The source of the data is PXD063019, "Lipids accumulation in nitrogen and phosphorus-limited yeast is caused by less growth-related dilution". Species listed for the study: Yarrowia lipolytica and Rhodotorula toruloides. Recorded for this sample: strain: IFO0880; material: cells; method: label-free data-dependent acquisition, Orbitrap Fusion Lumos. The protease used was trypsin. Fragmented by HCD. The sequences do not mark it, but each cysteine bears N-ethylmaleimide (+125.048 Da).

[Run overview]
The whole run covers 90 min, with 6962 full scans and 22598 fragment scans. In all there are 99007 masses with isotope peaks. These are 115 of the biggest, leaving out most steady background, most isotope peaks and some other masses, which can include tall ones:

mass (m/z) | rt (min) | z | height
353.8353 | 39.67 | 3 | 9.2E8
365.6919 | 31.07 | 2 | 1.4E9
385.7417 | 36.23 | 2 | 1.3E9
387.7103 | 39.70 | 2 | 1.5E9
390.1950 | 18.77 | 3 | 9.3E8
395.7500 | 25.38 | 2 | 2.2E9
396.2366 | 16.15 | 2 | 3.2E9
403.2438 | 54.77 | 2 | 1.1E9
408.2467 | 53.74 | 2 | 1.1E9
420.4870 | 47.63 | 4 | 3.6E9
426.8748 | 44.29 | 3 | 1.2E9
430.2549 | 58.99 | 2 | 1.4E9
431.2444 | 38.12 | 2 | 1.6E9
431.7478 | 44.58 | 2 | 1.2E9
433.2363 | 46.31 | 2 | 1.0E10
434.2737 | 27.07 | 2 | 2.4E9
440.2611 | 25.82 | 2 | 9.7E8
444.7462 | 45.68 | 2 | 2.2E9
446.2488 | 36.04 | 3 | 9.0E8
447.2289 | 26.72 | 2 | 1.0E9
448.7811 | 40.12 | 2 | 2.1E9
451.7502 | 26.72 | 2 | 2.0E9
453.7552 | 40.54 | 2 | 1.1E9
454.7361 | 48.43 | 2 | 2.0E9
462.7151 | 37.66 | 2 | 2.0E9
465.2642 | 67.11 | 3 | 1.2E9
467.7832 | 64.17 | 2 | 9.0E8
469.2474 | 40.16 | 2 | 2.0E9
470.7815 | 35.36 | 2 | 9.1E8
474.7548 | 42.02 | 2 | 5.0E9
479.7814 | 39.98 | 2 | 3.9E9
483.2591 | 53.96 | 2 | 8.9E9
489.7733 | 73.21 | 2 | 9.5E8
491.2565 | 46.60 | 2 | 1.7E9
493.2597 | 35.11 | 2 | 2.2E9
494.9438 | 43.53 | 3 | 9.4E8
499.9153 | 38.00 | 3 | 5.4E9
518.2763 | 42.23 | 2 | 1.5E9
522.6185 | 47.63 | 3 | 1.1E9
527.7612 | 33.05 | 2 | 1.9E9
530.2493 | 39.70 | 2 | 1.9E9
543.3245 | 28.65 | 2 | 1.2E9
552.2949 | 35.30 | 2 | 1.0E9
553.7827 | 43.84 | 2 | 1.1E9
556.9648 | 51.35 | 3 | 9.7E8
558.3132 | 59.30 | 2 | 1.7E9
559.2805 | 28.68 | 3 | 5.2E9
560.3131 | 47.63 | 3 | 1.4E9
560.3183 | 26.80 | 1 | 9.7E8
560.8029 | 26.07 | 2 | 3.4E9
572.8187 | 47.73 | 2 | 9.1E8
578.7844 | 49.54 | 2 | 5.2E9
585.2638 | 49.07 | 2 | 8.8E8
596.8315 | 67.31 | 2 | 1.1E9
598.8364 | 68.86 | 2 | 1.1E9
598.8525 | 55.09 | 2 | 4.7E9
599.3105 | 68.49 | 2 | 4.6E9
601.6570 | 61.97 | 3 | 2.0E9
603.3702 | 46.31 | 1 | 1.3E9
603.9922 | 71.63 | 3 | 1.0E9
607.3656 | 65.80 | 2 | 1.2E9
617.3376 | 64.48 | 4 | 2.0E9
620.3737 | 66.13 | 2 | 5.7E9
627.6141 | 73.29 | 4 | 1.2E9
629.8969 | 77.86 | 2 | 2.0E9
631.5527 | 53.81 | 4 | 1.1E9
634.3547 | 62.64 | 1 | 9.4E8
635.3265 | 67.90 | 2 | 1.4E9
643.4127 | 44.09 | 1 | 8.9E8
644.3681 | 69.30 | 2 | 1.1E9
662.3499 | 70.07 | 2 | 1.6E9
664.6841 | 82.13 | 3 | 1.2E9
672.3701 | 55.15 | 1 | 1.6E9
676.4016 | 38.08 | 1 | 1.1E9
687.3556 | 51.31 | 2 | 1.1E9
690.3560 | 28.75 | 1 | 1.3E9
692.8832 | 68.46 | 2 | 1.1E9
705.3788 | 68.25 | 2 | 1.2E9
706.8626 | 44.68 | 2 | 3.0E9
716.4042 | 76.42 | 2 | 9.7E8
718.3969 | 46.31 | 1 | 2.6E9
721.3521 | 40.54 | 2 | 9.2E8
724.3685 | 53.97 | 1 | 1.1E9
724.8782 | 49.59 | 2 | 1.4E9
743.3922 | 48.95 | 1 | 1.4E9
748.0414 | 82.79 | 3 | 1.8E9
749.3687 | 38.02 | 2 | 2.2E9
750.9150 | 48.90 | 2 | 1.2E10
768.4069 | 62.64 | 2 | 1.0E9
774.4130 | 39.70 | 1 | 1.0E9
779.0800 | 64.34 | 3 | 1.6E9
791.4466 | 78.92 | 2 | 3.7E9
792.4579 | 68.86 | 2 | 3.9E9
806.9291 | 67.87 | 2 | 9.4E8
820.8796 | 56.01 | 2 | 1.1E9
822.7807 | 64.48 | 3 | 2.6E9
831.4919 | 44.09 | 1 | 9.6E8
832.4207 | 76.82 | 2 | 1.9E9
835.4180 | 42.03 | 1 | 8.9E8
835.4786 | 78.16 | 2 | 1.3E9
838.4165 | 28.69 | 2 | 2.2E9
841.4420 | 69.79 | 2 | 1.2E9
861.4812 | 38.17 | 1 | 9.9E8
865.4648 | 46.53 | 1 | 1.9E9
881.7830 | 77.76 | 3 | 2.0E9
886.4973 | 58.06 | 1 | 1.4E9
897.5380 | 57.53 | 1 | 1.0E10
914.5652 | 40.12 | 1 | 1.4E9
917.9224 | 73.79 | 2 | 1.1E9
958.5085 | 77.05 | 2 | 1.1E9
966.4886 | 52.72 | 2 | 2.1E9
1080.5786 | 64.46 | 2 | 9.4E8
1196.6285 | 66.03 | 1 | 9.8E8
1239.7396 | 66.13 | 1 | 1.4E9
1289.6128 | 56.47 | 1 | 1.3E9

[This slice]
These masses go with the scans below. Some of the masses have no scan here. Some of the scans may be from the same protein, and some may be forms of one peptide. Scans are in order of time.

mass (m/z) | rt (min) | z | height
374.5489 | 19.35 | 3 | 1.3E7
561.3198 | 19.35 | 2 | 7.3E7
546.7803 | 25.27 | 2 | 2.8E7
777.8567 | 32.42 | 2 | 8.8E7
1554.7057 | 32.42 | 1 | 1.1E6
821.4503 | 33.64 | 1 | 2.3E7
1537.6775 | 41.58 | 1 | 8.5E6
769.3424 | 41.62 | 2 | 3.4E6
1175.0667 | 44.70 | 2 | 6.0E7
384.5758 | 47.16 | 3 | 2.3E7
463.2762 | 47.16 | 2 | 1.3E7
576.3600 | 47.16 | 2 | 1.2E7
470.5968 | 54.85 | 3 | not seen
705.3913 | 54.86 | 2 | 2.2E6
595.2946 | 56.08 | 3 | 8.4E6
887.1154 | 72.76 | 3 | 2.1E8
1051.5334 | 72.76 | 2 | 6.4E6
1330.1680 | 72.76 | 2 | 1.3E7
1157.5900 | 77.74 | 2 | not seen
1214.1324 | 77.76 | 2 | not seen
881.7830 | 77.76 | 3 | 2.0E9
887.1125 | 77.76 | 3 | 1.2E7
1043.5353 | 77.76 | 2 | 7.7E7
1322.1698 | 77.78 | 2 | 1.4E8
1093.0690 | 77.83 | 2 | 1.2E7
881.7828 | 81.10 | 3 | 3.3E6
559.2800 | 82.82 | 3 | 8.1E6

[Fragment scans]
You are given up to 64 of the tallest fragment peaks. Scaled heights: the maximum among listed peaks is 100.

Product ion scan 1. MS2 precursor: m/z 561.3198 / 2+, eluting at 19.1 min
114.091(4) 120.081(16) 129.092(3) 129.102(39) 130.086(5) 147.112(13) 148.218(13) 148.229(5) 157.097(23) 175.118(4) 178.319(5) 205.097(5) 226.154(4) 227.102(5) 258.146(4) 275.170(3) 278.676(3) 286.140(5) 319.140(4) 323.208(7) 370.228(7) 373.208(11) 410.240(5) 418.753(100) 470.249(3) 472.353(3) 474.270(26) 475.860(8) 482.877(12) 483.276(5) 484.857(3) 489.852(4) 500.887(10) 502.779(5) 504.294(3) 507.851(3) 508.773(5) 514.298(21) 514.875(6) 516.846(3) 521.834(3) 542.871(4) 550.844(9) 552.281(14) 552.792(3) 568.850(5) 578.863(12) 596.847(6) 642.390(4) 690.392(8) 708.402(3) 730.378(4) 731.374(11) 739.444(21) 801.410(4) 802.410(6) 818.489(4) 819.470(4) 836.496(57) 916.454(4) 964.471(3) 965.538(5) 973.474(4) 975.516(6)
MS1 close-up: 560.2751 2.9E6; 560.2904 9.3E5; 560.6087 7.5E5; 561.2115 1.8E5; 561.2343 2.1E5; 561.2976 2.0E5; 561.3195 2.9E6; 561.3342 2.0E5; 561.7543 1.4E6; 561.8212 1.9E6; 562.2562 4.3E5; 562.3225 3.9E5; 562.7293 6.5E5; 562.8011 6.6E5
Fragment ions: 147.112 y(1); 275.170 y(2); 514.298 y(5); 642.390 y(6); 739.444 y(7); 370.228 y(7)^2; 836.496 y(8); 418.753 y(8)^2; 965.538 y(9); 483.276 y(9)^2; 157.097 b(2); 286.140 b(3); 975.516 b(10); 130.086 y(1)-NH3; 819.470 y(8)-NH3; 410.240 y(8)-NH3^2; 474.270 y(9)-H2O^2; 129.102 a(2); 258.146 a(3); 226.154 internal PK; 227.102 internal EP; 323.208 internal PPK
Possible peptides:
  GVEPPKPAAQK (high, 99%)
From: proline--tRNA ligase (RHTO0S_13e01662g, A0A061BIG2)

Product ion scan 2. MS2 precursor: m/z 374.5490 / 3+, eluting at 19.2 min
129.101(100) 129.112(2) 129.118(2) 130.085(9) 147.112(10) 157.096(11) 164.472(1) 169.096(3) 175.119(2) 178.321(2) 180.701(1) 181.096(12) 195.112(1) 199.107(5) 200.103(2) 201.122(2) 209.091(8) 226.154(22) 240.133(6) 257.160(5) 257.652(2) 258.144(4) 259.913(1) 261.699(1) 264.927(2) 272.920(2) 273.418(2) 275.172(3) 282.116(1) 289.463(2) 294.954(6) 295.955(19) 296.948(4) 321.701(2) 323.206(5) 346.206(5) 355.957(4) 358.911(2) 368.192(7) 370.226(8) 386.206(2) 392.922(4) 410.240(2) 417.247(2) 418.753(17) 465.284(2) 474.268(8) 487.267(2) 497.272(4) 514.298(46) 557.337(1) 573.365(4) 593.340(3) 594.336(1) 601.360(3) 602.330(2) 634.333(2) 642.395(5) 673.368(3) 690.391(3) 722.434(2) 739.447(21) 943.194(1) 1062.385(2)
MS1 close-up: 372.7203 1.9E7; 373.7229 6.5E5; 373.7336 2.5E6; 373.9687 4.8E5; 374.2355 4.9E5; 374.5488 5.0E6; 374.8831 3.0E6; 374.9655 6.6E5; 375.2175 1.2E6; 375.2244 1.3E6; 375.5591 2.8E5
Same neutral mass as scan 1, in a different charge state and at about the same time. Shared peaks include scan 1's b(2), y(1), y(2), y(5), y(6), y(7), y(7)^2 and y(8)^2.
Fragment ions: 147.112 y(1); 275.172 y(2); 346.206 y(3); 417.247 y(4); 514.298 y(5); 257.652 y(5)^2; 642.395 y(6); 321.701 y(6)^2; 739.447 y(7); 370.226 y(7)^2; 418.753 y(8)^2; 157.096 b(2); 130.085 y(1)-NH3; 257.160 y(2)-H2O; 497.272 y(5)-NH3; 410.240 y(8)-NH3^2; 474.268 y(9)-H2O^2; 129.101 a(2); 258.144 a(3); 169.096 internal PA; 195.112 internal PP; 200.103 internal AQ; 226.154 internal PK; 240.133 internal PAA; 323.206 internal PPK; 368.192 internal PAAQ; 465.284 internal PKPAA; 593.340 internal PKPAAQ
Possible peptides:
  GVEPPKPAAQK (high, 99%)
From: proline--tRNA ligase (RHTO0S_13e01662g, A0A061BIG2)

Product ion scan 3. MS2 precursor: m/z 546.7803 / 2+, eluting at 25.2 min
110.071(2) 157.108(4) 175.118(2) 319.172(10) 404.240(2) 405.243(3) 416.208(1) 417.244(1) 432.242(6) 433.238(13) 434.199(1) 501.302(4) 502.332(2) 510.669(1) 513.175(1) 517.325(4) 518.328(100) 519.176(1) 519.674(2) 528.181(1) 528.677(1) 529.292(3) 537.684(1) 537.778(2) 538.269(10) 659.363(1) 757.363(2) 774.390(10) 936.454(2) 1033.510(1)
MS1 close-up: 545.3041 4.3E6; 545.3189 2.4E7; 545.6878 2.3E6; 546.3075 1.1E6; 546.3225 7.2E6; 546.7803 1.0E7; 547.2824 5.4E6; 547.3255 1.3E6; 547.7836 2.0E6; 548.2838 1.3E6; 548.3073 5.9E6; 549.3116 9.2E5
Fragment ions: 175.118 y(1); 319.172 y(3); 434.199 y(4); 936.454 y(9); 659.363 b(6); 774.390 b(7); 416.208 b(8)^2; 157.108 y(1)-H2O; 757.363 b(7)-NH3; 537.778 parent-H2O^2; 538.269 parent-NH3^2
Possible peptides:
  RFGNLAN(deam)GSR (high, 99%)
From: cAMP-dependent protein kinase (AAT19DRAFT_16605, A0A2T0A3U3)

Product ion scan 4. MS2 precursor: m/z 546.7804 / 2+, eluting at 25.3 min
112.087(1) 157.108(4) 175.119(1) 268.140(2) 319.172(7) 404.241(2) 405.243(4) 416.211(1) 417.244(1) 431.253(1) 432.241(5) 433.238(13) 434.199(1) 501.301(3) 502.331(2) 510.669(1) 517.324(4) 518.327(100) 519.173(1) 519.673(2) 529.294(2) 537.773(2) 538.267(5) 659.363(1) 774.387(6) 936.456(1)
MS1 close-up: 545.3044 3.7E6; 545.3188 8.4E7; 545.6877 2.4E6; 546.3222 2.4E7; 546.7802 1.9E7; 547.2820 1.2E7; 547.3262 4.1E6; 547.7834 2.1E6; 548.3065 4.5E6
The same precursor as scan 3 and at about the same time. Recurring here: scan 3's b(6), b(7), b(8)^2, y(1), y(3), y(4) and y(9).
Fragment ions: 175.119 y(1); 319.172 y(3); 434.199 y(4); 936.456 y(9); 659.363 b(6); 774.387 b(7); 416.211 b(8)^2; 157.108 y(1)-H2O; 537.773 parent-H2O^2; 538.267 parent-NH3^2; 112.087 imm(R-NH3)
Possible peptides:
  RFGNLAN(deam)GSR (fairly high, 90%)
From: cAMP-dependent protein kinase (AAT19DRAFT_16605, A0A2T0A3U3)

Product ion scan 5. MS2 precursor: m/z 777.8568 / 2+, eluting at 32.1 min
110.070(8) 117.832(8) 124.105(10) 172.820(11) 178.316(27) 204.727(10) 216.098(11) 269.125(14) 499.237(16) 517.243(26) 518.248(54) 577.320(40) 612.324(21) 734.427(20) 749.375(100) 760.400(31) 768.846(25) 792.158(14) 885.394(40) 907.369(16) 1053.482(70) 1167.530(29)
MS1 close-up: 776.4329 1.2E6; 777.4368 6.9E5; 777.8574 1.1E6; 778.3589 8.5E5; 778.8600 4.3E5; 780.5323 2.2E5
Fragment ions: 885.394 y(7); 1053.482 y(9); 1167.530 y(10); 216.098 b(2); 518.248 y(9)-H2O^2; 269.125 b(3)-H2O; 768.846 parent-H2O^2
Possible peptides:
  QSATNPAPDYYAEK (fairly high, 90%)
From: Presequence translocated-associated motor subunit PAM17 (Rt10032_c16g5748, A0A511KN05)

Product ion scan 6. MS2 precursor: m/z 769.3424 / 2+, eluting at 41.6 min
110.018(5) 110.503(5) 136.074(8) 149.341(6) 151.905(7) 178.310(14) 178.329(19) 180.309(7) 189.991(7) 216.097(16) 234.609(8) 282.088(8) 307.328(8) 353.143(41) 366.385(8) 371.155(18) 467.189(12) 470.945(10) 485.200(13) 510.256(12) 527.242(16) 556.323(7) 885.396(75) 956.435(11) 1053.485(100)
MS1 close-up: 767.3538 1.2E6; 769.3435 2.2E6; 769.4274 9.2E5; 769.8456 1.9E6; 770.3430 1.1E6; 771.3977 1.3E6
Fragment ions: 510.256 y(4); 885.396 y(7); 956.435 y(8); 1053.485 y(9); 527.242 y(9)^2; 371.155 b(4); 485.200 b(5); 353.143 b(4)-H2O; 467.189 b(5)-H2O; 216.097 internal TN; 136.074 imm(Y)
Possible peptides:
  (pyro)-QSATNPAPDYYAEK (fairly high, 90%)
From: Presequence translocated-associated motor subunit PAM17 (Rt10032_c16g5748, A0A511KN05)

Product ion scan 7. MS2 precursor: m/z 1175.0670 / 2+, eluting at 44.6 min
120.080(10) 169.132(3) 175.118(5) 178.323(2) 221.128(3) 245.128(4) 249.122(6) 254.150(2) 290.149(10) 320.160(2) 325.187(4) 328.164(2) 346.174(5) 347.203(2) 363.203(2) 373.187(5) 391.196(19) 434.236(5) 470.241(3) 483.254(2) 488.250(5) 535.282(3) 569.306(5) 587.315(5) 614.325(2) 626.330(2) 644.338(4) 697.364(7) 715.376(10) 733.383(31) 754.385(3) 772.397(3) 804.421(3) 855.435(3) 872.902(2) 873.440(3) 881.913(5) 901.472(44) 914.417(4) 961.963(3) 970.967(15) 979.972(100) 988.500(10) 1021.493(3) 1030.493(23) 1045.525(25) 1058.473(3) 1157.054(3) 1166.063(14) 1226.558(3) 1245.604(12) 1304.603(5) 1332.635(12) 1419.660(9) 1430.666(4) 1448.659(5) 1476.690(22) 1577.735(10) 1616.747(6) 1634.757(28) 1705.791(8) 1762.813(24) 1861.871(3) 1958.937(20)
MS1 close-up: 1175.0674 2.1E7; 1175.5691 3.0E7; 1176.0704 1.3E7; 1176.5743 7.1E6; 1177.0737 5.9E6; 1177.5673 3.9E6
Fragment ions: 175.118 y(1); 347.203 y(3); 434.236 y(4); 535.282 y(5); 733.383 y(7); 804.421 y(8); 901.472 y(9); 988.500 y(10); 1045.525 y(11); 1245.604 y(13); 1332.635 y(14); 1419.660 y(15); 1476.690 y(16); 1577.735 y(17); 1634.757 y(18); 1705.791 y(19); 1762.813 y(20); 881.913 y(20)^2; 1861.871 y(21); 1958.937 y(22); 979.972 y(22)^2; 1030.493 y(23)^2; 290.149 b(3); 391.196 b(4); 488.250 b(5); 587.315 b(6); 644.338 b(7); 715.376 b(8); 772.397 b(9); 873.440 b(10); 1304.603 b(15); 1448.659 b(17); 1616.747 b(19); 872.902 y(20)-H2O^2; 970.967 y(22)-H2O^2; 1021.493 y(23)-H2O^2; 373.187 b(4)-H2O; 470.241 b(5)-H2O; 569.306 b(6)-H2O; 626.330 b(7)-H2O; 697.364 b(8)-H2O; 754.385 b(9)-H2O; 855.435 b(10)-H2O; 363.203 a(4); 1166.063 parent-H2O^2; 221.128 internal FT-CO; 249.122 internal FT; 254.150 internal PVG; 320.160 internal AFT; 325.187 internal PVGA; 328.164 internal FTP-H2O; 346.174 internal FTP; 483.254 internal PVGAGT; 120.080 imm(F)
Possible peptides:
  AAFTPVGAGTGSSAEGSPAPTTSTAR (high, 99%)
From: G-patch domain-containing protein (FGENESH: predicted gene_12.317, A0A0K3CSY8)

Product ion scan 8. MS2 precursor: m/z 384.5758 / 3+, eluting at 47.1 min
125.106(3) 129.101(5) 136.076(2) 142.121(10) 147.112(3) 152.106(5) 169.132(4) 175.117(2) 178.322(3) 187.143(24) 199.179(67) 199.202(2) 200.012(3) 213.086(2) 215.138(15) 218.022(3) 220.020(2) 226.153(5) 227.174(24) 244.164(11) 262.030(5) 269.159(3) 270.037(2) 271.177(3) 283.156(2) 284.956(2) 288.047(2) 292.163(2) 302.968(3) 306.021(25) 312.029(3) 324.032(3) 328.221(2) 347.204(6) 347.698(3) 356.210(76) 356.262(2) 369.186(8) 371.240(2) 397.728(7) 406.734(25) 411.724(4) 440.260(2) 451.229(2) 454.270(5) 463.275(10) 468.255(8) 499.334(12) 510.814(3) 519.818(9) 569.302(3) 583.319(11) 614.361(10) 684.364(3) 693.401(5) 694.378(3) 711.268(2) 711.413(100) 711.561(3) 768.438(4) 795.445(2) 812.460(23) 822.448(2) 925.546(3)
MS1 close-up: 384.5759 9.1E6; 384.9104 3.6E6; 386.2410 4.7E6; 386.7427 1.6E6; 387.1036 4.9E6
Fragment ions: 147.112 y(1); 244.164 y(2); 499.334 y(4); 614.361 y(5); 711.413 y(6); 356.210 y(6)^2; 812.460 y(7); 406.734 y(7)^2; 925.546 y(8); 463.275 y(8)^2; 519.818 y(9)^2; 227.174 b(2); 129.101 y(1)-H2O; 226.153 y(2)-H2O; 693.401 y(6)-H2O; 347.204 y(6)-H2O^2; 347.698 y(6)-NH3^2; 397.728 y(7)-H2O^2; 454.270 y(8)-H2O^2; 510.814 y(9)-H2O^2; 199.179 a(2); 187.143 internal LT-CO; 213.086 internal PD; 215.138 internal LT; 328.221 internal LLT; 369.186 internal PDR; 468.255 internal PDRV
Possible peptides:
  LLLTPDRVPK (high, 99%)
From: Mitochondrial K+-H+ exchange-related-domain containing protein (FGENESH: predicted gene_15.108, A0A0K3CUL2)

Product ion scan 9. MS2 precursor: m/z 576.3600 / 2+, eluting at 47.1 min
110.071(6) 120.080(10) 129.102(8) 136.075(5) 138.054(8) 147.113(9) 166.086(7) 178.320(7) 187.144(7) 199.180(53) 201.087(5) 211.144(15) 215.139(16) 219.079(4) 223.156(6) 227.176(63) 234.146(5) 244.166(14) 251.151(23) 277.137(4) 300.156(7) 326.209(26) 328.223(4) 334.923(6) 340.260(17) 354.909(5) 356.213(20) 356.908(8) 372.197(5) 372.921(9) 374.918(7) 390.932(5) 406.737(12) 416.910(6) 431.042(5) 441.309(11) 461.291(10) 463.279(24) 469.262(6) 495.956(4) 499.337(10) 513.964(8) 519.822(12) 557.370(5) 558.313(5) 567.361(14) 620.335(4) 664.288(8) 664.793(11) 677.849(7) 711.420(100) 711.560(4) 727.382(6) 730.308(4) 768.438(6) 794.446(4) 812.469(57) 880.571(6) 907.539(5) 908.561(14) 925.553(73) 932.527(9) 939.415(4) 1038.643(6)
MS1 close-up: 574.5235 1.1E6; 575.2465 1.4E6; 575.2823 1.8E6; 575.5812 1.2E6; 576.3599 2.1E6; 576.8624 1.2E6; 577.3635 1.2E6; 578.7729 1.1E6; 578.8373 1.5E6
Same neutral mass as scan 8, in a different charge state and at about the same time. Shared peaks include that scan's y(4), y(6), y(6)^2, y(7), y(7)^2, y(8), y(8)^2 and y(9)^2.
Fragment ions: 147.113 y(1); 244.166 y(2); 499.337 y(4); 711.420 y(6); 356.213 y(6)^2; 812.469 y(7); 406.737 y(7)^2; 925.553 y(8); 463.279 y(8)^2; 1038.643 y(9); 519.822 y(9)^2; 227.176 b(2); 340.260 b(3); 441.309 b(4); 908.561 b(8); 129.102 y(1)-H2O; 326.209 y(3)-NH3; 794.446 y(7)-H2O; 907.539 y(8)-H2O; 199.180 a(2); 880.571 a(8); 567.361 parent-H2O^2; 187.144 internal LT-CO; 215.139 internal LT; 328.223 internal LLT
Possible peptides:
  LLLTPDRVPK (high, 99%)
From: Mitochondrial K+-H+ exchange-related-domain containing protein (FGENESH: predicted gene_15.108, A0A0K3CUL2)

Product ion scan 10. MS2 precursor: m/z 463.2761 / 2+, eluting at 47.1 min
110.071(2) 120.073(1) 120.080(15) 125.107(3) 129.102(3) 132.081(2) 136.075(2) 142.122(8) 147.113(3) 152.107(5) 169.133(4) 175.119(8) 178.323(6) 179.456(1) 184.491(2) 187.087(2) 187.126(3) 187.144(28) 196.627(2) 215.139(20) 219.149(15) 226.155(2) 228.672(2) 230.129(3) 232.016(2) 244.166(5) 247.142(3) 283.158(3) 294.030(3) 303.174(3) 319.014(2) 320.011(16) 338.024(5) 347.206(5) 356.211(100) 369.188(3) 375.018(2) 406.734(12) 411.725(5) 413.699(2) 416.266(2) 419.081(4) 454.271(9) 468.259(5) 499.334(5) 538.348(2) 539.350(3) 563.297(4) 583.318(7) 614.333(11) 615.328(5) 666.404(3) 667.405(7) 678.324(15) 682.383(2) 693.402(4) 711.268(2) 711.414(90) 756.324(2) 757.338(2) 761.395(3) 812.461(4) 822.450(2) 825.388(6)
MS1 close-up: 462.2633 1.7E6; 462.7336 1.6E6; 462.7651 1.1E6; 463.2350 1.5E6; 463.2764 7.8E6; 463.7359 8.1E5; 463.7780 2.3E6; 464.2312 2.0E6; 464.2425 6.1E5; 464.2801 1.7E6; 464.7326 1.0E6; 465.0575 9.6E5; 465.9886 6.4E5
Relative to scan 9, this peptide measures about 226.17 Da lighter. The two peak together, so the shorter may have broken off the longer in the ion source. Shared peaks include scan 9's y(1), y(2), y(4), y(6), y(6)^2, y(7) and y(7)^2. Moved by the same mass: that scan's b(4) to 215.139 (b(2) here), b(8) to 682.383 (b(6) here).
Fragment ions: 147.113 y(1); 244.166 y(2); 499.334 y(4); 711.414 y(6); 356.211 y(6)^2; 812.461 y(7); 406.734 y(7)^2; 215.139 b(2); 583.318 b(5); 682.383 b(6); 129.102 y(1)-H2O; 226.155 y(2)-H2O; 693.402 y(6)-H2O; 347.206 y(6)-H2O^2; 283.158 b(5)-H2O^2; 187.144 a(2); 454.271 parent-H2O^2; 369.188 internal PDR; 468.259 internal PDRV
Possible peptides:
  LTPDRVPK (high, 99%)
From: Mitochondrial K+-H+ exchange-related-domain containing protein (FGENESH: predicted gene_15.108, A0A0K3CUL2)

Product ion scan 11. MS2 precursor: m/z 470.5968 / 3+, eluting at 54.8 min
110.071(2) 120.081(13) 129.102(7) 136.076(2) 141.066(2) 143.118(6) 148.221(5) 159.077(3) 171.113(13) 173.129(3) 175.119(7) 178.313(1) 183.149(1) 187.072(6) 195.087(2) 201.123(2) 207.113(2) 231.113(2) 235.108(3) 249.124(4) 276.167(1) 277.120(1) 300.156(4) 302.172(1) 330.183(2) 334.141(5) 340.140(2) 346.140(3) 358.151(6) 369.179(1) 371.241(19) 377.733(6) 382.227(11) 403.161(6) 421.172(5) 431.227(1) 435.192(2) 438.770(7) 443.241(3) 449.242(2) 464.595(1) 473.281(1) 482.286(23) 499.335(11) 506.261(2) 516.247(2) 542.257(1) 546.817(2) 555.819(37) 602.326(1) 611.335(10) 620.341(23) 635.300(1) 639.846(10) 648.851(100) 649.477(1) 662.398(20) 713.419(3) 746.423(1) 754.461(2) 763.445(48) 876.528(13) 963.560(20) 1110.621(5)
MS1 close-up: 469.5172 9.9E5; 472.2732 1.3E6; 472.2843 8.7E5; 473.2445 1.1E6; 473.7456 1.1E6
Fragment ions: 175.119 y(1); 371.241 y(3); 499.335 y(4); 662.398 y(5); 763.445 y(6); 382.227 y(6)^2; 876.528 y(7); 438.770 y(7)^2; 963.560 y(8); 482.286 y(8)^2; 555.819 y(9)^2; 620.341 y(10)^2; 648.851 y(11)^2; 171.113 b(2); 300.156 b(3); 746.423 y(6)-NH3; 473.281 y(8)-H2O^2; 546.817 y(9)-H2O^2; 611.335 y(10)-H2O^2; 639.846 y(11)-H2O^2; 516.247 b(5)-H2O; 143.118 a(2); 464.595 parent-H2O^3; 159.077 internal GE-CO; 173.129 internal SI-CO; 187.072 internal GE; 201.123 internal SI; 207.113 internal FS-CO; 235.108 internal FS; 249.124 internal EF-CO; 277.120 internal EF; 302.172 internal SIT; 334.141 internal GEF; 421.172 internal GEFS; 449.242 internal FSIT; 120.081 imm(F); 136.076 imm(Y)
Possible peptides:
  LGEFSITYKPVR (high, 99%)
From: 40S ribosomal protein s15 (Rt10032_c03g1631, A0A511KDW7)

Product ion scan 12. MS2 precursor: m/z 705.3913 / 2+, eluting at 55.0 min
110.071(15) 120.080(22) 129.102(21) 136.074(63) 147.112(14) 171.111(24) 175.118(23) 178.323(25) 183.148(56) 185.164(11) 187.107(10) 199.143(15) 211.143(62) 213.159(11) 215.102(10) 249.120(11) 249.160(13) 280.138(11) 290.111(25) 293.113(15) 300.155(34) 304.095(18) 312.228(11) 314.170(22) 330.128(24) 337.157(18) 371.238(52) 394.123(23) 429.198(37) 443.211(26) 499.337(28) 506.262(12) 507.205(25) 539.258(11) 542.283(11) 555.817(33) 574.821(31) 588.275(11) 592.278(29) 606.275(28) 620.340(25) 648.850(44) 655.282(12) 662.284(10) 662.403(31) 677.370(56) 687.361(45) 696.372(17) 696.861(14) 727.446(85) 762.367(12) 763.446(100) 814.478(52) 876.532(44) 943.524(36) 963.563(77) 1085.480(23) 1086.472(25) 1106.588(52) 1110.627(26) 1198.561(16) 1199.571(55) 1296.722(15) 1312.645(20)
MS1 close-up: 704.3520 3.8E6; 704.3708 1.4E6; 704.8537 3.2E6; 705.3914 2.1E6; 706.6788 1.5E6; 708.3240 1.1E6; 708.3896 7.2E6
Same neutral mass as scan 11, in a different charge state and at about the same time. Shared peaks include that scan's y(4), y(5), y(6), y(7), y(8), y(9)^2, y(10)^2 and y(11)^2.
Fragment ions: 175.118 y(1); 371.238 y(3); 499.337 y(4); 662.403 y(5); 763.446 y(6); 876.532 y(7); 963.563 y(8); 1110.627 y(9); 555.817 y(9)^2; 620.340 y(10)^2; 648.850 y(11)^2; 171.111 b(2); 300.155 b(3); 120.080 imm(F); 136.074 imm(Y)
Possible peptides:
  LGEFSITYKPVR (high, 99%)
From: 40S ribosomal protein s15 (Rt10032_c03g1631, A0A511KDW7)

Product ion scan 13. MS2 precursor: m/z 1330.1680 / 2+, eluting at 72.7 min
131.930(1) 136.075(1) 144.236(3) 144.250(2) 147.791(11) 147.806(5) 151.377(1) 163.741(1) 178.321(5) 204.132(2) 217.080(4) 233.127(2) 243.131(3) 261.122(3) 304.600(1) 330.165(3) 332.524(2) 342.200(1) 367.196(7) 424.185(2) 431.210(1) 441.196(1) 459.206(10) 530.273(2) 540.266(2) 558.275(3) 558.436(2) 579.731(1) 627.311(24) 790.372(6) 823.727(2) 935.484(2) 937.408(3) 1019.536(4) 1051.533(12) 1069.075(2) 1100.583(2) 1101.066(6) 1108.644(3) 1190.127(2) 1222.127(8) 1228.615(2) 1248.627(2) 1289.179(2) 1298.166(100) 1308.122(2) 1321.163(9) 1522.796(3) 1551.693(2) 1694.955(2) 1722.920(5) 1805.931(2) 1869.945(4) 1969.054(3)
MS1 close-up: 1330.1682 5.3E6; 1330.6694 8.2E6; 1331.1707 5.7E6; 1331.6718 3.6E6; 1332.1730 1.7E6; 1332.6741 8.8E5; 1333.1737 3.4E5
Fragment ions: 204.132 y(2); 367.196 y(3); 627.311 y(5); 790.372 y(6); 937.408 y(7); 1551.693 y(13); 1051.533 y(18)^2; 1101.066 y(19)^2; 1222.127 y(21)^2; 217.080 b(2); 330.165 b(3); 459.206 b(4); 558.275 b(5); 1108.644 b(10); 1522.796 b(14); 1722.920 b(16); 1869.945 b(17); 935.484 b(17)^2; 1228.615 b(21)^2; 1019.536 y(18)-CH4SO^2; 1190.127 y(21)-CH4SO^2; 441.196 b(4)-H2O; 540.266 b(5)-H2O; 431.210 a(4); 1298.166 parent-CH4SO^2; 1321.163 parent-H2O^2; 233.127 internal YP-CO; 243.131 internal EL; 261.122 internal YP; 342.200 internal LEV; 424.185 internal YPY; 136.075 imm(Y)
Possible peptides:
  SELEVPIAIRPTSETVM(ox)YPYYGK (high, 99%)
From: proline--tRNA ligase (RHTO0S_13e01662g, A0A061BIG2)

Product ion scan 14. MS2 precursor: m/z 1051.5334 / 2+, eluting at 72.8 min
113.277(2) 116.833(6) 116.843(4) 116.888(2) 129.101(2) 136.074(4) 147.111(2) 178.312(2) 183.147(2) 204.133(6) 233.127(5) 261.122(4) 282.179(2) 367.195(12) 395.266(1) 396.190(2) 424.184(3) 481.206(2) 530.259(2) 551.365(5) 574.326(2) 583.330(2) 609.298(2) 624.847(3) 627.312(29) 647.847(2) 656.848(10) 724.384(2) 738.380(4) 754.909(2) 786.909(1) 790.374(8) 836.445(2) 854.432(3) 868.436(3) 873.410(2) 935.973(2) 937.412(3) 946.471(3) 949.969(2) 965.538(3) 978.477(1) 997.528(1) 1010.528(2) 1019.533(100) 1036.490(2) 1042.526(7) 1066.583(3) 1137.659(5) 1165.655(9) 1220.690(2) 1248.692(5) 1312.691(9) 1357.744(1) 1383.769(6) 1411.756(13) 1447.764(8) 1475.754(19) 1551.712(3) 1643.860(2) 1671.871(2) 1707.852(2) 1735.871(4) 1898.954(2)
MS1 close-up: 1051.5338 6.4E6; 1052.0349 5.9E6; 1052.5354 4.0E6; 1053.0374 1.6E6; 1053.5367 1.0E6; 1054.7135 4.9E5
Against scan 13, this peptide measures about 557.27 Da lighter. The two peak together, so the shorter may have broken off the longer in the ion source. Recurring here: that scan's y(2), y(3), y(5), y(6), y(7) and y(13). Shifted by that mass, divided by the ion's charge: that scan's b(10) to 551.365 (b(5) here), b(14) to 965.538 (b(9) here), b(16) to 1165.655 (b(11) here), b(17) to 1312.691 (b(12) here), b(17)^2 to 656.848 (b(12)^2 here).
Fragment ions: 147.111 y(1); 204.133 y(2); 367.195 y(3); 530.259 y(4); 627.312 y(5); 790.374 y(6); 937.412 y(7); 1036.490 y(8); 1551.712 y(13); 946.471 y(16)^2; 282.179 b(3); 395.266 b(4); 551.365 b(5); 965.538 b(9); 1066.583 b(10); 1165.655 b(11); 583.330 b(11)^2; 1312.691 b(12); 656.848 b(12)^2; 1475.754 b(13); 738.380 b(13)^2; 786.909 b(14)^2; 1735.871 b(15); 868.436 b(15)^2; 949.969 b(16)^2; 978.477 b(17)^2; 129.101 y(1)-H2O; 873.410 y(7)-CH4SO; 574.326 b(11)-H2O^2; 1248.692 b(12)-CH4SO; 647.847 b(12)-H2O^2; 1411.756 b(13)-CH4SO; 1671.871 b(15)-CH4SO; 183.147 a(2); 1137.659 a(11); 1447.764 a(13); 1019.533 parent-CH4SO^2; 1042.526 parent-H2O^2; 233.127 internal YP-CO; 261.122 internal YP; 424.184 internal YPY; 481.206 internal PYYG; 136.074 imm(Y)
Possible peptides:
  PIAIRPTSETVM(ox)YPYYGK (high, 99%)
From: proline--tRNA ligase (RHTO0S_13e01662g, A0A061BIG2)

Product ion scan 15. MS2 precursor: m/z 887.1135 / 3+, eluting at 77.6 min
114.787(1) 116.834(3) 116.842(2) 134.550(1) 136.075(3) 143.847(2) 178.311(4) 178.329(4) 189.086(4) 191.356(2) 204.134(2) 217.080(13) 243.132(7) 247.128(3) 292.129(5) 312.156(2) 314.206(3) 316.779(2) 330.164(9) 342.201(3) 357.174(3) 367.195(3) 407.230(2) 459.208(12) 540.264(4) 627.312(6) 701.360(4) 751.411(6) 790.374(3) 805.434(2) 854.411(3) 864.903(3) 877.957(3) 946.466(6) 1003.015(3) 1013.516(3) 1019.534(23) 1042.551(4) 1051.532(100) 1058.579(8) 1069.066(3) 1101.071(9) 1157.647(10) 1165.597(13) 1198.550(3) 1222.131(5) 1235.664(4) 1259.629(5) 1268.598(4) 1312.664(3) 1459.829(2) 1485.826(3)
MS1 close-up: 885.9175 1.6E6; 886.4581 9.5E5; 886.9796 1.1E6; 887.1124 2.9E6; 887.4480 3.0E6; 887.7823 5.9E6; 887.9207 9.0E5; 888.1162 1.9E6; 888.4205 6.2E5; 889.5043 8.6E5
The same neutral mass as scan 13, in a different charge state, but 5 min later. Shared peaks include that scan's b(4), y(2), y(3), y(5), y(6), y(18)^2, y(19)^2 and y(21)^2.
Fragment ions: 204.134 y(2); 367.195 y(3); 627.312 y(5); 790.374 y(6); 854.411 y(14)^2; 946.466 y(16)^2; 1003.015 y(17)^2; 1051.532 y(18)^2; 1101.071 y(19)^2; 1165.597 y(20)^2; 1222.131 y(21)^2; 217.080 b(2); 330.164 b(3); 459.208 b(4); 1019.534 y(18)-CH4SO^2; 1069.066 y(19)-CH4SO^2; 312.156 b(3)-H2O; 540.264 b(5)-H2O; 189.086 a(2); 243.132 internal EL; 342.201 internal LEV; 136.075 imm(Y)
Possible peptides:
  SELEVPIAIRPTSETVM(ox)YPYYGK (high, 99%)
From: proline--tRNA ligase (RHTO0S_13e01662g, A0A061BIG2)

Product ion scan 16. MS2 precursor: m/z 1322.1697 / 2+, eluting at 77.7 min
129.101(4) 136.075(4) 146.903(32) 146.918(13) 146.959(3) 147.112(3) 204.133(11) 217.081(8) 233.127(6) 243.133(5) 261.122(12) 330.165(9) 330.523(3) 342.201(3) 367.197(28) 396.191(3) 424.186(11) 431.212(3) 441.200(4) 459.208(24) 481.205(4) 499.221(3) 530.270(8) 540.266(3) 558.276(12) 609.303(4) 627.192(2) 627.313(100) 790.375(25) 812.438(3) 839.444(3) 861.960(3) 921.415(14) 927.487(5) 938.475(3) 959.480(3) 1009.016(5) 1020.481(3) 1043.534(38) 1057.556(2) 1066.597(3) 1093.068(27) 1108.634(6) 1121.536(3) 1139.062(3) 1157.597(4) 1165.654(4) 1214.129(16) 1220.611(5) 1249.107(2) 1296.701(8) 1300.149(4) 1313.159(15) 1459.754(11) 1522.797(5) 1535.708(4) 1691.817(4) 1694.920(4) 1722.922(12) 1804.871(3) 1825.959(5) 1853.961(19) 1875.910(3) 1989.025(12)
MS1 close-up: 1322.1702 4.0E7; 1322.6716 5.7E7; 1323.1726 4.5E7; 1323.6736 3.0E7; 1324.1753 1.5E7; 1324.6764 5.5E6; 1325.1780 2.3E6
Compared with scan 15, this peptide measures about 15.99 Da lighter. The peaks in common include that scan's b(2), b(3), b(4), y(2), y(3), y(5) and y(6). Moved by the same mass, divided by the ion's charge: scan 15's y(16)^2 to 938.475, y(18)^2 to 1043.534, y(19)^2 to 1093.068, y(20)^2 to 1157.597, y(21)^2 to 1214.129.
Fragment ions: 147.112 y(1); 204.133 y(2); 367.197 y(3); 627.313 y(5); 790.375 y(6); 921.415 y(7); 1020.481 y(8); 1121.536 y(9); 1535.708 y(13); 1691.817 y(14); 1804.871 y(15); 1875.910 y(16); 938.475 y(16)^2; 1989.025 y(17); 1043.534 y(18)^2; 1093.068 y(19)^2; 1157.597 y(20)^2; 1214.129 y(21)^2; 217.081 b(2); 330.165 b(3); 459.208 b(4); 558.276 b(5); 839.444 b(8); 1108.634 b(10); 1522.797 b(14); 812.438 b(15)^2; 1722.922 b(16); 861.960 b(16)^2; 1853.961 b(17); 927.487 b(17)^2; 1009.016 b(18)^2; 1057.556 b(19)^2; 1139.062 b(20)^2; 1220.611 b(21)^2; 1249.107 b(22)^2; 129.101 y(1)-H2O; 441.200 b(4)-H2O; 540.266 b(5)-H2O; 431.212 a(4); 1694.920 a(16); 1825.959 a(17); 1313.159 parent-H2O^2; 233.127 internal YP-CO; 243.133 internal EL; 261.122 internal YP; 342.201 internal LEV; 424.186 internal YPY; 481.205 internal PYYG; 136.075 imm(Y)
Possible peptides:
  SELEVPIAIRPTSETVMYPYYGK (high, 99%)
From: proline--tRNA ligase (RHTO0S_13e01662g, A0A061BIG2)

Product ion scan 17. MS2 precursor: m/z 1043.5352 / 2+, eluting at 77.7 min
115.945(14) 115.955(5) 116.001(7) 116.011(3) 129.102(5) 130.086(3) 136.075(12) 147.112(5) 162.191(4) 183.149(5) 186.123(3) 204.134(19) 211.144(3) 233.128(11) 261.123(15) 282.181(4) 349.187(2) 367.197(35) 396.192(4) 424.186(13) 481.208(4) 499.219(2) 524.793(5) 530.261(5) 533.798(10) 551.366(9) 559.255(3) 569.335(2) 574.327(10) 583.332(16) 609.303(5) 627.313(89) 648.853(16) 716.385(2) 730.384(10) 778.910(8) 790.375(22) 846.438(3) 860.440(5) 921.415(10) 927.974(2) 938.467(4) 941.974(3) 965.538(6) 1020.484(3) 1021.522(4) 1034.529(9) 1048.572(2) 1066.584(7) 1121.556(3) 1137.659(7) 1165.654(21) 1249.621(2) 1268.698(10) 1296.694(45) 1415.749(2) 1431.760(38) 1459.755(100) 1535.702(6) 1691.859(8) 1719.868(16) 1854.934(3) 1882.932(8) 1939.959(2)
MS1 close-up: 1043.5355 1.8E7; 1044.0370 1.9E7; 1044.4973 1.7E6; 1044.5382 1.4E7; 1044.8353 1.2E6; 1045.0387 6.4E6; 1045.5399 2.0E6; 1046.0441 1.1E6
Against scan 14, this peptide measures about 16.00 Da lighter. The peaks in common include that scan's b(11), b(11)^2, y(1), y(2), y(3), y(4), y(5) and y(6). Moved by the same mass, divided by the ion's charge: scan 14's b(12) to 1296.694, b(12)^2 to 648.853, b(13) to 1459.755, b(13)^2 to 730.384, b(14)^2 to 778.910.
Fragment ions: 147.112 y(1); 204.134 y(2); 367.197 y(3); 530.261 y(4); 627.313 y(5); 790.375 y(6); 921.415 y(7); 1020.484 y(8); 1535.702 y(13); 938.467 y(16)^2; 211.144 b(2); 282.181 b(3); 551.366 b(5); 965.538 b(9); 1066.584 b(10); 533.798 b(10)^2; 1165.654 b(11); 583.332 b(11)^2; 1296.694 b(12); 648.853 b(12)^2; 1459.755 b(13); 730.384 b(13)^2; 778.910 b(14)^2; 1719.868 b(15); 860.440 b(15)^2; 1882.932 b(16); 941.974 b(16)^2; 1939.959 b(17); 129.102 y(1)-H2O; 130.086 y(1)-NH3; 186.123 y(2)-H2O; 349.187 y(3)-H2O; 1048.572 b(10)-H2O; 524.793 b(10)-H2O^2; 574.327 b(11)-H2O^2; 183.149 a(2); 1137.659 a(11); 1268.698 a(12); 1431.760 a(13); 1854.934 a(16); 1034.529 parent-H2O^2; 233.128 internal YP-CO; 261.123 internal YP; 424.186 internal YPY; 481.208 internal PYYG; 136.075 imm(Y)
Possible peptides:
  PIAIRPTSETVMYPYYGK (high, 99%)
From: proline--tRNA ligase (RHTO0S_13e01662g, A0A061BIG2)

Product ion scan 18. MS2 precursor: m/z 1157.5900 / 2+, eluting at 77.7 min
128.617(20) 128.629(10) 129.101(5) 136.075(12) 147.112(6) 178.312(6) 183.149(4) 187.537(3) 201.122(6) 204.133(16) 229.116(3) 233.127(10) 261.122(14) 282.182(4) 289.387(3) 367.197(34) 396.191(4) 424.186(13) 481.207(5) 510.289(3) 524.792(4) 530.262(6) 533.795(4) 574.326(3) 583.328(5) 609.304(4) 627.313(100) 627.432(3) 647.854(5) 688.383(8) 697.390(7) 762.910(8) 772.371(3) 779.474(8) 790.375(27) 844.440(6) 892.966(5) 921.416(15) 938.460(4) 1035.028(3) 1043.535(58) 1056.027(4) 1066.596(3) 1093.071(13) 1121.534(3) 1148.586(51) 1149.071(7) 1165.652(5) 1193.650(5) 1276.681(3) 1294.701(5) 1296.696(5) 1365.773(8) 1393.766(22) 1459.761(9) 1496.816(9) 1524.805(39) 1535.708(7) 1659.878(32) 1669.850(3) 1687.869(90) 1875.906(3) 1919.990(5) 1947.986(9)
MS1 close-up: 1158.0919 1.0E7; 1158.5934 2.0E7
Against scan 17, this peptide measures about 228.11 Da heavier. Shared peaks include that scan's y(2), y(3), y(4), y(5), y(6), y(7), y(13) and y(16)^2. Shifted by that mass, divided by the ion's charge: that scan's b(3) to 510.289 (b(5) here), b(5) to 779.474 (b(7) here), b(9) to 1193.650 (b(11) here), b(10) to 1294.701 (b(12) here), b(10)^2 to 647.854 (b(12)^2 here).
Fragment ions: 147.112 y(1); 204.133 y(2); 367.197 y(3); 530.262 y(4); 627.313 y(5); 790.375 y(6); 921.416 y(7); 1121.534 y(9); 1535.708 y(13); 1875.906 y(16); 938.460 y(16)^2; 1043.535 y(18)^2; 1093.071 y(19)^2; 229.116 b(2); 510.289 b(5); 779.474 b(7); 1193.650 b(11); 1294.701 b(12); 647.854 b(12)^2; 1393.766 b(13); 697.390 b(13)^2; 1524.805 b(14); 762.910 b(14)^2; 1687.869 b(15); 844.440 b(15)^2; 892.966 b(16)^2; 1947.986 b(17); 1056.027 b(18)^2; 129.101 y(1)-H2O; 1035.028 y(18)-NH3^2; 1276.681 b(12)-H2O; 688.383 b(13)-H2O^2; 1669.850 b(15)-H2O; 201.122 a(2); 1165.652 a(11); 1365.773 a(13); 1496.816 a(14); 1659.878 a(15); 1919.990 a(17); 1148.586 parent-H2O^2; 1149.071 parent-NH3^2; 233.127 internal YP-CO; 261.122 internal YP; 282.182 internal PIA; 424.186 internal YPY; 481.207 internal PYYG; 136.075 imm(Y)
Possible peptides:
  EVPIAIRPTSETVMYPYYGK (high, 99%)
From: proline--tRNA ligase (RHTO0S_13e01662g, A0A061BIG2)

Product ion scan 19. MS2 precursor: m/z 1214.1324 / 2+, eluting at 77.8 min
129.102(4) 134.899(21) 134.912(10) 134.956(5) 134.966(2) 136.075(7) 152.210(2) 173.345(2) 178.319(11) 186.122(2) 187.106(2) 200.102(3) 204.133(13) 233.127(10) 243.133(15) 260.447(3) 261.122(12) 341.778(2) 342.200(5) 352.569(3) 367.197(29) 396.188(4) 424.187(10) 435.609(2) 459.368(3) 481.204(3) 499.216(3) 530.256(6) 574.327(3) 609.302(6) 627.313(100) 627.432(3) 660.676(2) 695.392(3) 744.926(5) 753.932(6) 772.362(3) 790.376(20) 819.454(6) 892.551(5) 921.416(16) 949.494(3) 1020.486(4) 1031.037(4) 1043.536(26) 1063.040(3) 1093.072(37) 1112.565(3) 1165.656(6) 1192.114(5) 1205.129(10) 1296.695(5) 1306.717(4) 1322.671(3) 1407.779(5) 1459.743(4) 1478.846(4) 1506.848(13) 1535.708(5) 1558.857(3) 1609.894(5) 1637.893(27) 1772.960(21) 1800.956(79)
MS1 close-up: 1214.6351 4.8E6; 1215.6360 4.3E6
Compared with scan 18, the neutral mass is about 113.08 Da heavier. Recurring here: that scan's y(3), y(4), y(5), y(6), y(7), y(13), y(18)^2 and y(19)^2. Shifted by that mass: that scan's b(2) to 342.200 (b(3) here), b(7) to 892.551 (b(8) here), b(11) to 1306.717 (b(12) here), b(12) to 1407.779 (b(13) here), b(13) to 1506.848 (b(14) here).
Fragment ions: 204.133 y(2); 367.197 y(3); 530.256 y(4); 627.313 y(5); 790.376 y(6); 921.416 y(7); 1020.486 y(8); 1535.708 y(13); 1043.536 y(18)^2; 1093.072 y(19)^2; 243.133 b(2); 342.200 b(3); 892.551 b(8); 1306.717 b(12); 1407.779 b(13); 1506.848 b(14); 753.932 b(14)^2; 1637.893 b(15); 819.454 b(15)^2; 1800.956 b(16); 949.494 b(17)^2; 1031.037 b(18)^2; 1112.565 b(19)^2; 129.102 y(1)-H2O; 186.122 y(2)-H2O; 187.106 y(2)-NH3; 695.392 b(13)-H2O^2; 744.926 b(14)-H2O^2; 1478.846 a(14); 1609.894 a(15); 1772.960 a(16); 1205.129 parent-H2O^2; 233.127 internal YP-CO; 261.122 internal YP; 424.187 internal YPY; 481.204 internal PYYG; 136.075 imm(Y)
Possible peptides:
  LEVPIAIRPTSETVMYPYYGK (high, 99%)
From: proline--tRNA ligase (RHTO0S_13e01662g, A0A061BIG2)

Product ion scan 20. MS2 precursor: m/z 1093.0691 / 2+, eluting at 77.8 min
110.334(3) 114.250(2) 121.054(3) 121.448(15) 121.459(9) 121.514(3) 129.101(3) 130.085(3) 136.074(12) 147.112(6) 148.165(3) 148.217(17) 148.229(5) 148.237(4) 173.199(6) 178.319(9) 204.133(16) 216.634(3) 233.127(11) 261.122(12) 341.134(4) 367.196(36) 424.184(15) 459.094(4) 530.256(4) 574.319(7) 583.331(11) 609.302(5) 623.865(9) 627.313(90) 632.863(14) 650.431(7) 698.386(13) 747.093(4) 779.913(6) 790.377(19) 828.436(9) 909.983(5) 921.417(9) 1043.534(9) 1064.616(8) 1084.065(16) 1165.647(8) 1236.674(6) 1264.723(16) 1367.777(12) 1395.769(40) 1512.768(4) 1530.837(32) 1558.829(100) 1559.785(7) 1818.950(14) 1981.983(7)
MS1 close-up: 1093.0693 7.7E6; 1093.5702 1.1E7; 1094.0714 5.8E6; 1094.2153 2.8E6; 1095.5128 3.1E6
Against scan 17, this peptide measures about 99.07 Da heavier. Recurring here: that scan's y(1), y(2), y(3), y(4), y(5), y(6) and y(7). Moved by the same mass, divided by the ion's charge: that scan's b(5) to 650.431 (b(6) here), b(9) to 1064.616 (b(10) here), b(10) to 1165.647 (b(11) here), b(10)^2 to 583.331 (b(11)^2 here), b(11) to 1264.723 (b(12) here).
Fragment ions: 147.112 y(1); 204.133 y(2); 367.196 y(3); 530.256 y(4); 627.313 y(5); 790.377 y(6); 921.417 y(7); 1043.534 y(18)^2; 650.431 b(6); 1064.616 b(10); 1165.647 b(11); 583.331 b(11)^2; 1264.723 b(12); 632.863 b(12)^2; 1395.769 b(13); 698.386 b(13)^2; 1558.829 b(14); 779.913 b(14)^2; 828.436 b(15)^2; 1818.950 b(16); 909.983 b(16)^2; 1981.983 b(17); 129.101 y(1)-H2O; 130.085 y(1)-NH3; 574.319 b(11)-H2O^2; 623.865 b(12)-H2O^2; 1530.837 a(14); 1084.065 parent-H2O^2; 233.127 internal YP-CO; 261.122 internal YP; 424.184 internal YPY; 136.074 imm(Y)
Possible peptides:
  VPIAIRPTSETVMYPYYGK (high, 99%)
From: proline--tRNA ligase (RHTO0S_13e01662g, A0A061BIG2)

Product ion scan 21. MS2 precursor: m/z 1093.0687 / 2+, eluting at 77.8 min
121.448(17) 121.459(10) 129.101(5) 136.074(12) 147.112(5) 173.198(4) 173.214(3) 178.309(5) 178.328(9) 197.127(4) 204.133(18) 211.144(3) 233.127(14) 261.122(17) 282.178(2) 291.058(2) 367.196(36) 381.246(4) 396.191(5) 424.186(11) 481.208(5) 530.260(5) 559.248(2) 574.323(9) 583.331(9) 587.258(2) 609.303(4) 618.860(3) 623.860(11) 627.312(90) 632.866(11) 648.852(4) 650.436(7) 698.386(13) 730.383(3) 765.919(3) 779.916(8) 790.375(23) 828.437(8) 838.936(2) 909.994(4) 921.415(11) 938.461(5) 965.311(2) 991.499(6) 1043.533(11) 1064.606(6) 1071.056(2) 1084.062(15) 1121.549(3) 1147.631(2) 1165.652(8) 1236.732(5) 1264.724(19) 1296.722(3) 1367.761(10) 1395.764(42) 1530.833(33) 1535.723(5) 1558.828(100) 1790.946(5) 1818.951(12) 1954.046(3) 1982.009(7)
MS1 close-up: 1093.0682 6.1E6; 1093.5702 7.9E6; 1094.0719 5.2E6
The same precursor as scan 20 and at about the same time. Shared peaks include that scan's y(1), y(2), y(3), y(4), y(5), y(6), y(7) and y(18)^2.
Fragment ions: 147.112 y(1); 204.133 y(2); 367.196 y(3); 530.260 y(4); 627.312 y(5); 790.375 y(6); 921.415 y(7); 1535.723 y(13); 938.461 y(16)^2; 1043.533 y(18)^2; 197.127 b(2); 381.246 b(4); 650.436 b(6); 1064.606 b(10); 1165.652 b(11); 583.331 b(11)^2; 1264.724 b(12); 632.866 b(12)^2; 1395.764 b(13); 698.386 b(13)^2; 1558.828 b(14); 779.916 b(14)^2; 828.437 b(15)^2; 1818.951 b(16); 1982.009 b(17); 991.499 b(17)^2; 129.101 y(1)-H2O; 1147.631 b(11)-H2O; 574.323 b(11)-H2O^2; 623.860 b(12)-H2O^2; 1236.732 a(12); 1367.761 a(13); 1530.833 a(14); 1790.946 a(16); 1084.062 parent-H2O^2; 211.144 internal PI; 233.127 internal YP-CO; 261.122 internal YP; 424.186 internal YPY; 481.208 internal PYYG; 136.074 imm(Y)
Possible peptides:
  VPIAIRPTSETVMYPYYGK (high, 99%)
From: proline--tRNA ligase (RHTO0S_13e01662g, A0A061BIG2)

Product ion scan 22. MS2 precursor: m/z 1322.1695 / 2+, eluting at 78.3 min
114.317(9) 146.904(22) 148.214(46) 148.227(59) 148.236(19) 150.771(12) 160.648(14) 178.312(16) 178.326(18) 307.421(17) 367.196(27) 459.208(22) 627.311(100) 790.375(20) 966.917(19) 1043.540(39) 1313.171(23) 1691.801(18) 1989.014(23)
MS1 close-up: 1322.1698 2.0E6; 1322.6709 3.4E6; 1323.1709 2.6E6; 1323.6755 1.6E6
The same precursor as scan 16. Shared peaks include that scan's b(4), y(3), y(5), y(6), y(14), y(17) and y(18)^2.
Fragment ions: 367.196 y(3); 627.311 y(5); 790.375 y(6); 1691.801 y(14); 1989.014 y(17); 1043.540 y(18)^2; 459.208 b(4); 1313.171 parent-H2O^2
Possible peptides:
  SELEVPIAIRPTSETVMYPYYGK (fairly high, 90%)
From: proline--tRNA ligase (RHTO0S_13e01662g, A0A061BIG2)

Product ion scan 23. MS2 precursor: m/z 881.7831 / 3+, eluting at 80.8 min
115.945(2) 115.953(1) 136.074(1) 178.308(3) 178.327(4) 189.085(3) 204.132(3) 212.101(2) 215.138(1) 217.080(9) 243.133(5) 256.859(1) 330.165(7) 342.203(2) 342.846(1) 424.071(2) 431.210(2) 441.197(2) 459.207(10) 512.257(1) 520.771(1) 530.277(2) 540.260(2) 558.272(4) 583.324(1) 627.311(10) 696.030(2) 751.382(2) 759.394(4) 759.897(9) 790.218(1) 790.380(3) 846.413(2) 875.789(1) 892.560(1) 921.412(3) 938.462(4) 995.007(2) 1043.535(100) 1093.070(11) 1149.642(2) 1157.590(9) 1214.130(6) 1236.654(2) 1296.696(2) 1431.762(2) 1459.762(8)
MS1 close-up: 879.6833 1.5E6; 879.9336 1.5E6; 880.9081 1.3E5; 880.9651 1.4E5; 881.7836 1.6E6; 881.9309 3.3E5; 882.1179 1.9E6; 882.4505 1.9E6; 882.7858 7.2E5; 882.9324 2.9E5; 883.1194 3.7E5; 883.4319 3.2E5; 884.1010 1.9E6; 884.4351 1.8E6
The same neutral mass as scan 16, at another charge, but 3 min later. The peaks in common include that scan's y(5), y(6), y(7), y(16)^2, y(18)^2, y(19)^2, y(20)^2 and y(21)^2.
Fragment ions: 204.132 y(2); 627.311 y(5); 790.380 y(6); 921.412 y(7); 846.413 y(14)^2; 938.462 y(16)^2; 995.007 y(17)^2; 1043.535 y(18)^2; 1093.070 y(19)^2; 1157.590 y(20)^2; 1214.130 y(21)^2; 217.080 b(2); 330.165 b(3); 459.207 b(4); 558.272 b(5); 441.197 b(4)-H2O; 540.260 b(5)-H2O; 189.085 a(2); 431.210 a(4); 530.277 a(5); 215.138 internal EL-CO; 243.133 internal EL; 342.203 internal LEV; 136.074 imm(Y)
Possible peptides:
  SELEVPIAIRPTSETVMYPYYGK (high, 99%)
From: proline--tRNA ligase (RHTO0S_13e01662g, A0A061BIG2)

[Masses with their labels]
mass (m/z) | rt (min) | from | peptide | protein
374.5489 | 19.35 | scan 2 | GVEPPKPAAQK | proline--tRNA ligase (A0A061BIG2)
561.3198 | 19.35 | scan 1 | GVEPPKPAAQK | proline--tRNA ligase (A0A061BIG2)
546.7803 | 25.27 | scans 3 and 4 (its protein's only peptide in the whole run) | RFGNLAN(deam)GSR | cAMP-dependent protein kinase (A0A2T0A3U3) (rests on one peptide)
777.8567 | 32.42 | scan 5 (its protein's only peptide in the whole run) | QSATNPAPDYYAEK | Presequence translocated-associated motor subunit PAM17 (A0A511KN05) (rests on one peptide)
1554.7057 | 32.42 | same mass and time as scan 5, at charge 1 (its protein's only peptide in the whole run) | QSATNPAPDYYAEK | Presequence translocated-associated motor subunit PAM17 (A0A511KN05) (rests on one peptide)
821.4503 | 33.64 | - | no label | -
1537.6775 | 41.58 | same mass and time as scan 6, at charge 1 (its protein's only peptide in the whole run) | (pyro)-QSATNPAPDYYAEK | Presequence translocated-associated motor subunit PAM17 (A0A511KN05) (rests on one peptide)
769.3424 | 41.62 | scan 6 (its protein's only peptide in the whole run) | (pyro)-QSATNPAPDYYAEK | Presequence translocated-associated motor subunit PAM17 (A0A511KN05) (rests on one peptide)
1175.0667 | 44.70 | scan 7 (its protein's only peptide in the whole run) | AAFTPVGAGTGSSAEGSPAPTTSTAR | G-patch domain-containing protein (A0A0K3CSY8) (rests on one peptide)
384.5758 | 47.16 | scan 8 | LLLTPDRVPK | Mitochondrial K+-H+ exchange-related-domain containing protein (A0A0K3CUL2)
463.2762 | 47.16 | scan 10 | LTPDRVPK | Mitochondrial K+-H+ exchange-related-domain containing protein (A0A0K3CUL2)
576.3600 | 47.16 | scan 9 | LLLTPDRVPK | Mitochondrial K+-H+ exchange-related-domain containing protein (A0A0K3CUL2)
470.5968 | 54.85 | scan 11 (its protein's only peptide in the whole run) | LGEFSITYKPVR | 40S ribosomal protein s15 (A0A511KDW7) (rests on one peptide)
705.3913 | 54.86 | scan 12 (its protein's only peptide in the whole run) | LGEFSITYKPVR | 40S ribosomal protein s15 (A0A511KDW7) (rests on one peptide)
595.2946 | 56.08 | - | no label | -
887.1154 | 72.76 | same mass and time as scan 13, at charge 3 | SELEVPIAIRPTSETVM(ox)YPYYGK | proline--tRNA ligase (A0A061BIG2)
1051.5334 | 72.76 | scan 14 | PIAIRPTSETVM(ox)YPYYGK | proline--tRNA ligase (A0A061BIG2)
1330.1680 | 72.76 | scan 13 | SELEVPIAIRPTSETVM(ox)YPYYGK | proline--tRNA ligase (A0A061BIG2)
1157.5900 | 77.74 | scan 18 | EVPIAIRPTSETVMYPYYGK | proline--tRNA ligase (A0A061BIG2)
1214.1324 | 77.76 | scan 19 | LEVPIAIRPTSETVMYPYYGK | proline--tRNA ligase (A0A061BIG2)
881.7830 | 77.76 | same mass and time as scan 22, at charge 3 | SELEVPIAIRPTSETVMYPYYGK | proline--tRNA ligase (A0A061BIG2)
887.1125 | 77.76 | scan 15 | SELEVPIAIRPTSETVM(ox)YPYYGK | proline--tRNA ligase (A0A061BIG2)
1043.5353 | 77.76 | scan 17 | PIAIRPTSETVMYPYYGK | proline--tRNA ligase (A0A061BIG2)
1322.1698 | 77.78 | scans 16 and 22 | SELEVPIAIRPTSETVMYPYYGK | proline--tRNA ligase (A0A061BIG2)
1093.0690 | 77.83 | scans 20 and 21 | VPIAIRPTSETVMYPYYGK | proline--tRNA ligase (A0A061BIG2)
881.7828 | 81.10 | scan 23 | SELEVPIAIRPTSETVMYPYYGK | proline--tRNA ligase (A0A061BIG2)
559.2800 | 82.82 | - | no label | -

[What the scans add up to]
- Scans 1, 2, 13, 14, 15, 16, 17, 18, 19, 20, 21, 22 and 23: 6 peptides of proline--tRNA ligase (RHTO0S_13e01662g, A0A061BIG2). These scans cover residues 166-176 and 304-326 of its 711 residues.
- Scans 8, 9 and 10: 2 peptides of Mitochondrial K+-H+ exchange-related-domain containing protein (FGENESH: predicted gene_15.108, A0A0K3CUL2). These scans cover residues 233-242 of its 290 residues.